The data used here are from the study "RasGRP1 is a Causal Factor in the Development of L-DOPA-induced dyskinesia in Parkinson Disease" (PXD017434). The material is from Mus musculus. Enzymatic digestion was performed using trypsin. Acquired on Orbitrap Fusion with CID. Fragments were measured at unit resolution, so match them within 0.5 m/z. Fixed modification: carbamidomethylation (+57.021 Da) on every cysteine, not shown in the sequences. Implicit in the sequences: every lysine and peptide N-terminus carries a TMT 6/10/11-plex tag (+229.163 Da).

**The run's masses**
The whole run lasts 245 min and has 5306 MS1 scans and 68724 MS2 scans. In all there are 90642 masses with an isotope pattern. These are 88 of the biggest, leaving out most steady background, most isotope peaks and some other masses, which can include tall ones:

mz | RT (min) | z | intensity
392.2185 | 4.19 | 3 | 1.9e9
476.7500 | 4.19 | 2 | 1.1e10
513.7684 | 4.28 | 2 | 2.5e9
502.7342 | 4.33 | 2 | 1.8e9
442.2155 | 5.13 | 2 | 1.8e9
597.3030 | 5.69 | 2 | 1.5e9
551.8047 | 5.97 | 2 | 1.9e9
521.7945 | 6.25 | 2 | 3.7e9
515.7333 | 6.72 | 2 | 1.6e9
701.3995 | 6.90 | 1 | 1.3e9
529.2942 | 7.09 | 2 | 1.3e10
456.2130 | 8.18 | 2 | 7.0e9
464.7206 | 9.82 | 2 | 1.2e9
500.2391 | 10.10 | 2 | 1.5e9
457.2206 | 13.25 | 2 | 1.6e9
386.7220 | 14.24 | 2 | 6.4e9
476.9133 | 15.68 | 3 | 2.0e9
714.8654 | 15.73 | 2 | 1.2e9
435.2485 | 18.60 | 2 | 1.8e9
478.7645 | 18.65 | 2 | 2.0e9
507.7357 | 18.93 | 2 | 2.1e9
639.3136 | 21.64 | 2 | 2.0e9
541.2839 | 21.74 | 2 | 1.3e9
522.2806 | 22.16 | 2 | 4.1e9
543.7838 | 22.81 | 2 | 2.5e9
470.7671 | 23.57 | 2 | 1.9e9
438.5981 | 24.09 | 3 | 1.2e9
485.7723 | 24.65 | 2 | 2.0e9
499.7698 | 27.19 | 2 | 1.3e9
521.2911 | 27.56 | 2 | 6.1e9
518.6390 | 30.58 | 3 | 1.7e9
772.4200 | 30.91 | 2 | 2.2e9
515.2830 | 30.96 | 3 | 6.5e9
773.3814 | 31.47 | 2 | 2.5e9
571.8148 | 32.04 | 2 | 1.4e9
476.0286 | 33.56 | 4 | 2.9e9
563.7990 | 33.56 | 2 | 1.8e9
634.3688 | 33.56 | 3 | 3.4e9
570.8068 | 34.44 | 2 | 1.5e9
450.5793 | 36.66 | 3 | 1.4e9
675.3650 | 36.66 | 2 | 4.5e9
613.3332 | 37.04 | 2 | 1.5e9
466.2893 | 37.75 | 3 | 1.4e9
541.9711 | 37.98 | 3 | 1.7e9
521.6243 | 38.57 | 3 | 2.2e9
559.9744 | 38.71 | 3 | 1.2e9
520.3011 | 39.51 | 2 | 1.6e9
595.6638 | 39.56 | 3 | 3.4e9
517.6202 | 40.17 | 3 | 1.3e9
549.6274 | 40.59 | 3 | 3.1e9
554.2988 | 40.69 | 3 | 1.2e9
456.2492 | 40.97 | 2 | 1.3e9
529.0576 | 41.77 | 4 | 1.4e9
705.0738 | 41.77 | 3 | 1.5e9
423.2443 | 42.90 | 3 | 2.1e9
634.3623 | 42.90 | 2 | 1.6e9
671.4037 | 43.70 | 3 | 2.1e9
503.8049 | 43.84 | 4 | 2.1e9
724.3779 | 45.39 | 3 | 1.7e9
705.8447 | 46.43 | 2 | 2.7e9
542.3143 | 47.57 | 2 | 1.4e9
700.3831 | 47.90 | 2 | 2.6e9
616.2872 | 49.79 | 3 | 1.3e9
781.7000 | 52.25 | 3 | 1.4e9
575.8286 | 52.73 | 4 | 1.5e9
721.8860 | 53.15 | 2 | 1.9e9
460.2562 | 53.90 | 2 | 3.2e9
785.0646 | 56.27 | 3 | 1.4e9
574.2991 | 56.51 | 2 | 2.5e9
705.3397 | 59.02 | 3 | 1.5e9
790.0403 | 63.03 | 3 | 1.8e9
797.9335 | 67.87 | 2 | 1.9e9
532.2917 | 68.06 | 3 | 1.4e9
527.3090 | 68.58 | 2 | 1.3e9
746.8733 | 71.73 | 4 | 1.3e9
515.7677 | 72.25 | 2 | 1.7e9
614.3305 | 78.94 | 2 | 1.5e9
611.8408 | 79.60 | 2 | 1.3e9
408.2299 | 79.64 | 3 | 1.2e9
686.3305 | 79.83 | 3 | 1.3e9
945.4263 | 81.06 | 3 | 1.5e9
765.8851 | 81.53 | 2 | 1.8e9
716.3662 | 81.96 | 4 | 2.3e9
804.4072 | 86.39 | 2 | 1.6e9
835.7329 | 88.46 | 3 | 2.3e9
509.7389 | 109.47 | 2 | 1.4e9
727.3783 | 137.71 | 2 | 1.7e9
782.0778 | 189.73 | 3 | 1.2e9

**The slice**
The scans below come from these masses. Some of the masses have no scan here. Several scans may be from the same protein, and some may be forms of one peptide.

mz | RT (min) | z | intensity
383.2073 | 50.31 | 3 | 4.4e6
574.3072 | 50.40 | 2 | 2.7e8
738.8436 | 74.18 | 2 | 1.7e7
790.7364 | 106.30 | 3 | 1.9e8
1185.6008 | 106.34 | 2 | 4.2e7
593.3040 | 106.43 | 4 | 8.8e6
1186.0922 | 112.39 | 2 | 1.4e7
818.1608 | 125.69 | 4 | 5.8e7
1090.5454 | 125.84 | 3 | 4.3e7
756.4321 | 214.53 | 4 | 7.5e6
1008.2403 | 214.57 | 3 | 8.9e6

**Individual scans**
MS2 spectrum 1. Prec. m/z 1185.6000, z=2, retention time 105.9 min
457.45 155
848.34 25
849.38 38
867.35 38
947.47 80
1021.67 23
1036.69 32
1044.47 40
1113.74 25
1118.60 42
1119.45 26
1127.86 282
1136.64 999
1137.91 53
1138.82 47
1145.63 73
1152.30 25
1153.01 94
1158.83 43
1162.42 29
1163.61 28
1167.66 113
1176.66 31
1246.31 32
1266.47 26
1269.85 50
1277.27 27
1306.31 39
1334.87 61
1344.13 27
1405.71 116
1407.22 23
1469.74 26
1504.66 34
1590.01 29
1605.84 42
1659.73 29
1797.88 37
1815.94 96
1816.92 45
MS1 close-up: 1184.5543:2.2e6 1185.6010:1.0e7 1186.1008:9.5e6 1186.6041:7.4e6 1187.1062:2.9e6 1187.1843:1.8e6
Shortlist: {"TGS[Phospho]PLTVATGNDQAATEAK": "85%", "T[Phospho]GSPLTVATGNDQAATEAK": "5%"}
Assignments (best match):
457.45 155 b(3)-98
848.34 25 b(6)-18
849.38 38 none
867.35 38 b(7)-98
947.47 80 y(7) or b(7)-18
1021.67 23 none
1036.69 32 b(8)
1044.47 40 y(8)-18
1113.74 25 none
1118.60 42 none
1119.45 26 none
1127.86 282 none
1136.64 999 parent-98^2+
1137.91 53 none
1138.82 47 none
1145.63 73 none
1152.30 25 none
1153.01 94 none
1158.83 43 none
1162.42 29 none
1163.61 28 none
1167.66 113 none
1176.66 31 none
1246.31 32 none
1266.47 26 none
1269.85 50 none
1277.27 27 none
1306.31 39 none
1334.87 61 y(11)
1344.13 27 none
1405.71 116 y(12)
1407.22 23 none
1469.74 26 none
1504.66 34 y(13)
1590.01 29 none
1605.84 42 none
1659.73 29 none
1797.88 37 y(16)-18
1815.94 96 y(16)
1816.92 45 y(16) M+1

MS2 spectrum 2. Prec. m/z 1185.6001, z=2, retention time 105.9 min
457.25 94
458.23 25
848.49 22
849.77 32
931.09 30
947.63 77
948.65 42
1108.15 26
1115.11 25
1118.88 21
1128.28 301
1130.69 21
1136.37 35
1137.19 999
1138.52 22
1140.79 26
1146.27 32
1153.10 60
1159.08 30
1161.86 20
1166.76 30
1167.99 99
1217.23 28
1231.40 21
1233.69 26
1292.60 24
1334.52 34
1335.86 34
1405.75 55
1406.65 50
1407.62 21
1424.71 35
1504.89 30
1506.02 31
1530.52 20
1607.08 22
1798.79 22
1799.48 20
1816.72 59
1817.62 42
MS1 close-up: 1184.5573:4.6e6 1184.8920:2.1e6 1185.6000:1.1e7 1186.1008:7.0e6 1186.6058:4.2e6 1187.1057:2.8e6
Shortlist: {"TGS[Phospho]PLTVATGNDQAATEAK": "70%", "TGSPLT[Phospho]VATGNDQAATEAK": "15%", "T[Phospho]GSPLTVATGNDQAATEAK": "5%"}
Assignments (best match):
457.25 94 b(3)-98
458.23 25 b(3)-98 M+1
848.49 22 b(6)-18
849.77 32 none
931.09 30 none
947.63 77 none
948.65 42 none
1108.15 26 none
1115.11 25 none
1118.88 21 none
1128.28 301 none
1130.69 21 none
1136.37 35 none
1137.19 999 none
1138.52 22 none
1140.79 26 none
1146.27 32 none
1153.10 60 none
1159.08 30 none
1161.86 20 none
1166.76 30 none
1167.99 99 none
1217.23 28 none
1231.40 21 none
1233.69 26 y(10)
1292.60 24 none
1334.52 34 y(11)
1335.86 34 none
1405.75 55 none
1406.65 50 none
1407.62 21 none
1424.71 35 none
1504.89 30 y(13)
1506.02 31 y(13) M+1
1530.52 20 none
1607.08 22 none
1798.79 22 none
1799.48 20 none
1816.72 59 none
1817.62 42 none

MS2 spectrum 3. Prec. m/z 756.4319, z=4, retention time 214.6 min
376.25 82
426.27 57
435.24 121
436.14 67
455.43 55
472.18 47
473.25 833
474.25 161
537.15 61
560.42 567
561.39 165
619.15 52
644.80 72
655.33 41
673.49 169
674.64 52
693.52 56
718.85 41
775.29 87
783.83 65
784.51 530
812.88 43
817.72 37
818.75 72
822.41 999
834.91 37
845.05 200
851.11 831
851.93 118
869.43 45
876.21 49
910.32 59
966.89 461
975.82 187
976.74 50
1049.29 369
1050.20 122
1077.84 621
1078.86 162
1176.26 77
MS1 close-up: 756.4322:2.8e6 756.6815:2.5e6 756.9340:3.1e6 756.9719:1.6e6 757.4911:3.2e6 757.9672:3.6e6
Shortlist: {"IEKLPSISDLDS[Phospho]IFGPVLSPK": "45%", "IEKLPSIS[Phospho]DLDSIFGPVLSPK": "25%", "IEKLPS[Phospho]ISDLDSIFGPVLSPK": "20%"}
Assignments (best match):
376.25 82 y(1)
426.27 57 none
435.24 121 y(6)^2+
436.14 67 none
455.43 55 none
472.18 47 none
473.25 833 y(2)
474.25 161 y(2) M+1
537.15 61 none
560.42 567 y(3)
561.39 165 y(3) M+1
619.15 52 none
644.80 72 none
655.33 41 none
673.49 169 y(4)
674.64 52 y(4) M+1
693.52 56 none
718.85 41 none
775.29 87 none
783.83 65 none
784.51 530 none
812.88 43 none
817.72 37 none
818.75 72 none
822.41 999 none
834.91 37 none
845.05 200 none
851.11 831 y(19)^3+
851.93 118 none
869.43 45 y(6)
876.21 49 none
910.32 59 none
966.89 461 none
975.82 187 b(13)^2+
976.74 50 none
1049.29 369 b(14)^2+
1050.20 122 none
1077.84 621 b(15)^2+
1078.86 162 none
1176.26 77 none

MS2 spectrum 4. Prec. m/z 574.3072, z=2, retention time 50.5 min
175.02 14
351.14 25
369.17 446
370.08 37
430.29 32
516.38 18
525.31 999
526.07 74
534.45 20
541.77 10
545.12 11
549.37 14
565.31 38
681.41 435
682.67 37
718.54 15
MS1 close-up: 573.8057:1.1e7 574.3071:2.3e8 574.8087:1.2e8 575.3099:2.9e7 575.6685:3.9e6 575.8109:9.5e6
Shortlist: {"TVPAT[Phospho]PPR": "90%"}
Assignments:
175.02 14 y(1)
351.14 25 none
369.17 446 y(3)
370.08 37 y(3) M+1
430.29 32 b(2)
516.38 18 none
525.31 999 parent-98^2+
526.07 74 none
534.45 20 none
541.77 10 none
545.12 11 none
549.37 14 none
565.31 38 parent-18^2+
681.41 435 b(5)-98
682.67 37 none
718.54 15 none

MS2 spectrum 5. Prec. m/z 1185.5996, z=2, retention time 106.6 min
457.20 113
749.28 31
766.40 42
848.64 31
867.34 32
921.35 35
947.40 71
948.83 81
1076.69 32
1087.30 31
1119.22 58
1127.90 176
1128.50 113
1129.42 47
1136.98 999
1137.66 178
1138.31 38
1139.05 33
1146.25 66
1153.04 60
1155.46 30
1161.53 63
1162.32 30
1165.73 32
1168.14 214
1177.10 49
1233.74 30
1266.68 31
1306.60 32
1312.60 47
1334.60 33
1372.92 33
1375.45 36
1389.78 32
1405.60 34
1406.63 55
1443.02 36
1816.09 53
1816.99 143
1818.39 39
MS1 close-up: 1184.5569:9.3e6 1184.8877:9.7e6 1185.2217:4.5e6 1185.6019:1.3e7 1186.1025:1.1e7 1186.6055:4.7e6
Shortlist: {"TGS[Phospho]PLTVATGNDQAATEAK": "80%", "T[Phospho]GSPLTVATGNDQAATEAK": "10%", "another sequence or form": "10%"}
Assignments (best match):
457.20 113 b(3)-98
749.28 31 none
766.40 42 none
848.64 31 b(6)-18
867.34 32 b(7)-98
921.35 35 none
947.40 71 none
948.83 81 none
1076.69 32 none
1087.30 31 none
1119.22 58 none
1127.90 176 none
1128.50 113 none
1129.42 47 none
1136.98 999 parent-98^2+
1137.66 178 b(9)
1138.31 38 none
1139.05 33 none
1146.25 66 none
1153.04 60 none
1155.46 30 none
1161.53 63 none
1162.32 30 none
1165.73 32 none
1168.14 214 none
1177.10 49 none
1233.74 30 y(10)
1266.68 31 none
1306.60 32 none
1312.60 47 none
1334.60 33 y(11)
1372.92 33 none
1375.45 36 none
1389.78 32 none
1405.60 34 none
1406.63 55 b(12)-17
1443.02 36 none
1816.09 53 y(16)
1816.99 143 none
1818.39 39 none

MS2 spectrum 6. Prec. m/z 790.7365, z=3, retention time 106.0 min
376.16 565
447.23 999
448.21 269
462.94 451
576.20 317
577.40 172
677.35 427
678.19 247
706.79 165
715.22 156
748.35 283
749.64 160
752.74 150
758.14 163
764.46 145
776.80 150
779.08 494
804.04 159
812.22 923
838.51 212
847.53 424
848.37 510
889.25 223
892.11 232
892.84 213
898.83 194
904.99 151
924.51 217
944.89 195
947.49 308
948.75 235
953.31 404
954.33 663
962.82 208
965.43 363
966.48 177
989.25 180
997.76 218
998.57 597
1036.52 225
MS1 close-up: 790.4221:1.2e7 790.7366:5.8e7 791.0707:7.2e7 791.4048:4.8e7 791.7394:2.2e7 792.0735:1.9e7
Shortlist: {"TGS[Phospho]PLTVATGNDQAATEAK": "90%"}
Assignments:
376.16 565 y(1)
447.23 999 y(2)
448.21 269 y(2) M+1
462.94 451 none
576.20 317 y(3)
577.40 172 none
677.35 427 y(4)
678.19 247 y(4) M+1
706.79 165 none
715.22 156 none
748.35 283 y(5)
749.64 160 none
752.74 150 y(13)^2+
758.14 163 parent-98^3+
764.46 145 none
776.80 150 b(13)^2+
779.08 494 none
804.04 159 none
812.22 923 b(14)^2+
838.51 212 b(15)-18^2+
847.53 424 b(15)^2+
848.37 510 b(6)-18
889.25 223 none
892.11 232 none
892.84 213 none
898.83 194 none
904.99 151 none
924.51 217 none
944.89 195 none
947.49 308 y(7)
948.75 235 none
953.31 404 b(17)-18^2+
954.33 663 none
962.82 208 none
965.43 363 b(7)
966.48 177 b(7) M+1
989.25 180 none
997.76 218 b(18)^2+
998.57 597 none
1036.52 225 b(8)

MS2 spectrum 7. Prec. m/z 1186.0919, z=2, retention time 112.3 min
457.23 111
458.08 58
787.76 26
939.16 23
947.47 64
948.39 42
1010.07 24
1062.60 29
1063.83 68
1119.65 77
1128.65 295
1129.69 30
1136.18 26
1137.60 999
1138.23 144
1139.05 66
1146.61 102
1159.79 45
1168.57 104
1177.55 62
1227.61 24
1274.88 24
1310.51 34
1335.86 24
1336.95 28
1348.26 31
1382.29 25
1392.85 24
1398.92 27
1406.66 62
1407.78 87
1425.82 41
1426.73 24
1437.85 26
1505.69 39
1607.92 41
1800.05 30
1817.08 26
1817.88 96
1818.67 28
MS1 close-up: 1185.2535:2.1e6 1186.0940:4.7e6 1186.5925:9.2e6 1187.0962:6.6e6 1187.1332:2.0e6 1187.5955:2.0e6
Shortlist: none found

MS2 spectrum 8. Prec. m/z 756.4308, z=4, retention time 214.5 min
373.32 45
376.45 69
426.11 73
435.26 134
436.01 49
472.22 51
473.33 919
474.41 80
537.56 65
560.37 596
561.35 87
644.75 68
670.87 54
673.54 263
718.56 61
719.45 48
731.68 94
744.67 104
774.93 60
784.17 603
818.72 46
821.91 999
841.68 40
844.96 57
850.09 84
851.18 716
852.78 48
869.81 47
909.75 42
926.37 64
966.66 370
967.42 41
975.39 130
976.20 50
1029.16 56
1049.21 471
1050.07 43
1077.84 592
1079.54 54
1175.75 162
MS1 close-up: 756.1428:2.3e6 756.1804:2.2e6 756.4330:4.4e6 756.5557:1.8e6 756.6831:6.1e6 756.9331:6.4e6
Shortlist: {"IEKLPSISDLDS[Phospho]IFGPVLSPK": "40%", "IEKLPSIS[Phospho]DLDSIFGPVLSPK": "30%", "IEKLPS[Phospho]ISDLDSIFGPVLSPK": "20%"}
Assignments (best match):
373.32 45 none
376.45 69 y(1)
426.11 73 none
435.26 134 y(6)^2+
436.01 49 none
472.22 51 b(2)
473.33 919 y(2)
474.41 80 y(2) M+1
537.56 65 y(8)^2+
560.37 596 y(3)
561.35 87 y(3) M+1
644.75 68 none
670.87 54 none
673.54 263 y(4)
718.56 61 none
719.45 48 none
731.68 94 none
744.67 104 none
774.93 60 none
784.17 603 none
818.72 46 none
821.91 999 none
841.68 40 none
844.96 57 none
850.09 84 none
851.18 716 y(19)^3+
852.78 48 none
869.81 47 none
909.75 42 none
926.37 64 none
966.66 370 b(13)-18^2+
967.42 41 none
975.39 130 b(13)^2+
976.20 50 none
1029.16 56 none
1049.21 471 b(14)^2+
1050.07 43 none
1077.84 592 b(15)^2+
1079.54 54 none
1175.75 162 b(17)^2+

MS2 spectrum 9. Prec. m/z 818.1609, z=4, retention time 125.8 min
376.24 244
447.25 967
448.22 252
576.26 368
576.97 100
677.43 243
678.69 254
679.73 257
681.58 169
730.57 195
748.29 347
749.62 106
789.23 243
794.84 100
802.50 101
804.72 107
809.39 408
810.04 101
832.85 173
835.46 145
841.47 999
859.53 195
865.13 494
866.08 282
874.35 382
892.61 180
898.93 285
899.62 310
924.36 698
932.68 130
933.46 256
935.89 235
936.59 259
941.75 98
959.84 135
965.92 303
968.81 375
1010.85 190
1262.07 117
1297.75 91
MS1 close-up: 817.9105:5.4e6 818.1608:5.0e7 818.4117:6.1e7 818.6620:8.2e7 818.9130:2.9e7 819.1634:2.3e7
Against scan 6, the neutral mass is about 899.43 Da heavier. Recurring here: scan 6's y(1), y(2), y(3), y(4) and y(5). Shifted by that mass, divided by the ion's charge: that scan's b(14)^2+ to 1262.07 (b(22)^2+ here).
Shortlist: {"TVPAT[Phospho]PPRTGS[Phospho]PLTVATGNDQAATEAK": "65%", "T[Phospho]VPATPPRTGS[Phospho]PLTVATGNDQAATEAK": "10%", "TVPAT[Phospho]PPRT[Phospho]GSPLTVATGNDQAATEAK": "5%", "another sequence or form": "20%"}
Assignments (best match):
376.24 244 y(1)
447.25 967 y(2)
448.22 252 y(2) M+1
576.26 368 y(3)
576.97 100 none
677.43 243 y(4)
678.69 254 b(11)-98^2+
679.73 257 none
681.58 169 none
730.57 195 none
748.29 347 y(5)
749.62 106 none
789.23 243 none
794.84 100 y(14)-17^2+ or y(14)-18^2+
802.50 101 none
804.72 107 none
809.39 408 none
810.04 101 none
832.85 173 b(13)^2+
835.46 145 none
841.47 999 none
859.53 195 none
865.13 494 none
866.08 282 none
874.35 382 b(14)-18^2+
892.61 180 none
898.93 285 none
899.62 310 y(16)-18^2+
924.36 698 b(15)-18^2+ or b(15)-17^2+
932.68 130 none
933.46 256 b(15)^2+
935.89 235 none
936.59 259 none
941.75 98 none
959.84 135 none
965.92 303 none
968.81 375 b(16)^2+
1010.85 190 none
1262.07 117 b(22)^2+
1297.75 91 none

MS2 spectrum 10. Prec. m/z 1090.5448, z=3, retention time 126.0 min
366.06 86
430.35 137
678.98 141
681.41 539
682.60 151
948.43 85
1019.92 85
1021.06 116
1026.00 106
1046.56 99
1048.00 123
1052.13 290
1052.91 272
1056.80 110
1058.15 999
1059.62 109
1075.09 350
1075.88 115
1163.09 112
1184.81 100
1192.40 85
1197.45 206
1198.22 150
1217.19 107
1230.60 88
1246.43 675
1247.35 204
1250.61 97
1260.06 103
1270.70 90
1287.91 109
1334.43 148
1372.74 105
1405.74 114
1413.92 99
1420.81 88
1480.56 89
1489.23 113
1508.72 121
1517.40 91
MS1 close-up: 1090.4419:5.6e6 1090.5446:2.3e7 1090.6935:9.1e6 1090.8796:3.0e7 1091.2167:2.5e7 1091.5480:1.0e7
Shortlist: {"TVPAT[Phospho]PPRTGS[Phospho]PLTVATGNDQAATEAK": "60%", "TVPATPPRT[Phospho]GS[Phospho]PLTVATGNDQAATEAK": "5%", "another sequence or form": "35%"}
Assignments (best match):
366.06 86 none
430.35 137 b(2)
678.98 141 b(11)-98^2+
681.41 539 b(5)-98
682.60 151 b(5)-98 M+1
948.43 85 none
1019.92 85 none
1021.06 116 none
1026.00 106 none
1046.56 99 none
1048.00 123 b(18)^2+
1052.13 290 none
1052.91 272 none
1056.80 110 none
1058.15 999 parent-98^3+
1059.62 109 none
1075.09 350 none
1075.88 115 none
1163.09 112 none
1184.81 100 none
1192.40 85 none
1197.45 206 y(22)-98^2+ or y(21)^2+
1198.22 150 none
1217.19 107 b(21)-18^2+
1230.60 88 b(9)
1246.43 675 y(22)^2+
1247.35 204 none
1250.61 97 none
1260.06 103 none
1270.70 90 b(10)-17
1287.91 109 y(23)-98^2+ or b(10)
1334.43 148 none
1372.74 105 none
1405.74 114 y(12)
1413.92 99 none
1420.81 88 y(25)^2+
1480.56 89 none
1489.23 113 none
1508.72 121 none
1517.40 91 none

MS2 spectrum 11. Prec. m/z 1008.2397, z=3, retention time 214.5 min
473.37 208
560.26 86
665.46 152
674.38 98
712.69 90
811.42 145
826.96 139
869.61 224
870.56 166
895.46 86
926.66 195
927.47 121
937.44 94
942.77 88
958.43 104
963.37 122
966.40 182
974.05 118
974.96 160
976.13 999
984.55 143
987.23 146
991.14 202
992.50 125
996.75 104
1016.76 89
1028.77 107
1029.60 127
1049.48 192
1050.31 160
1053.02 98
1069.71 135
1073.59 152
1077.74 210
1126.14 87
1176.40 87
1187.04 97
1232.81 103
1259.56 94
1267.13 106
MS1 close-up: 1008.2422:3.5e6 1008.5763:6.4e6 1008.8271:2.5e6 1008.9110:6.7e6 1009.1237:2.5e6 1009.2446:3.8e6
Shortlist: {"IEKLPSIS[Phospho]DLDSIFGPVLSPK": "45%", "IEKLPS[Phospho]ISDLDSIFGPVLSPK": "35%", "IEKLPSISDLDS[Phospho]IFGPVLSPK": "20%"}
Assignments (best match):
473.37 208 y(2)
560.26 86 y(3)
665.46 152 none
674.38 98 none
712.69 90 b(9)-98^2+
811.42 145 none
826.96 139 none
869.61 224 y(6)
870.56 166 none
895.46 86 none
926.66 195 y(7)
927.47 121 y(7) M+1
937.44 94 none
942.77 88 b(4)
958.43 104 none
963.37 122 none
966.40 182 none
974.05 118 none
974.96 160 none
976.13 999 none
984.55 143 none
987.23 146 none
991.14 202 none
992.50 125 y(16)^2+ or y(17)-98^2+
996.75 104 none
1016.76 89 none
1028.77 107 b(15)-98^2+
1029.60 127 none
1049.48 192 b(14)^2+
1050.31 160 none
1053.02 98 none
1069.71 135 none
1073.59 152 y(8)
1077.74 210 b(15)^2+
1126.14 87 b(16)^2+
1176.40 87 none
1187.04 97 none
1232.81 103 none
1259.56 94 none
1267.13 106 none

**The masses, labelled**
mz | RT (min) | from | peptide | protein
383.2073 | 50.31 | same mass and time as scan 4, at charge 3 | TVPAT[Phospho]PPR | Sgip1
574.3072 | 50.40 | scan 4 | TVPAT[Phospho]PPR | Sgip1
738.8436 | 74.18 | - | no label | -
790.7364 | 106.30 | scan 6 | TGS[Phospho]PLTVATGNDQAATEAK | Sgip1
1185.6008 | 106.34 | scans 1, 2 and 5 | TGS[Phospho]PLTVATGNDQAATEAK (site uncertain) | Sgip1
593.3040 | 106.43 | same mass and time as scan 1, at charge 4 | TGS[Phospho]PLTVATGNDQAATEAK (site uncertain) | Sgip1
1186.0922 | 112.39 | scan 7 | no label | -
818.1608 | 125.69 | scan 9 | TVPAT[Phospho]PPRTGS[Phospho]PLTVATGNDQAATEAK (uncertain) | Sgip1, if the peptide is right
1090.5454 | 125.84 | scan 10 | TVPAT[Phospho]PPRTGS[Phospho]PLTVATGNDQAATEAK (uncertain) | Sgip1, if the peptide is right
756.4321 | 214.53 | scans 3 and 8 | IEKLPSISDLDS[Phospho]IFGPVLSPK (site uncertain) | Sgip1
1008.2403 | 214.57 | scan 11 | IEKLPSIS[Phospho]DLDSIFGPVLSPK (site uncertain) | Sgip1

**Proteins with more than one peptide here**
- Scans 1, 2, 3, 4, 5, 6, 8 and 11: 3 peptides of SH3-containing GRB2-like protein 3-interacting protein 1 (Sgip1, Q8VD37). These scans cover residues 255-302 of its 806 residues. Scans 9 and 10 may belong here too.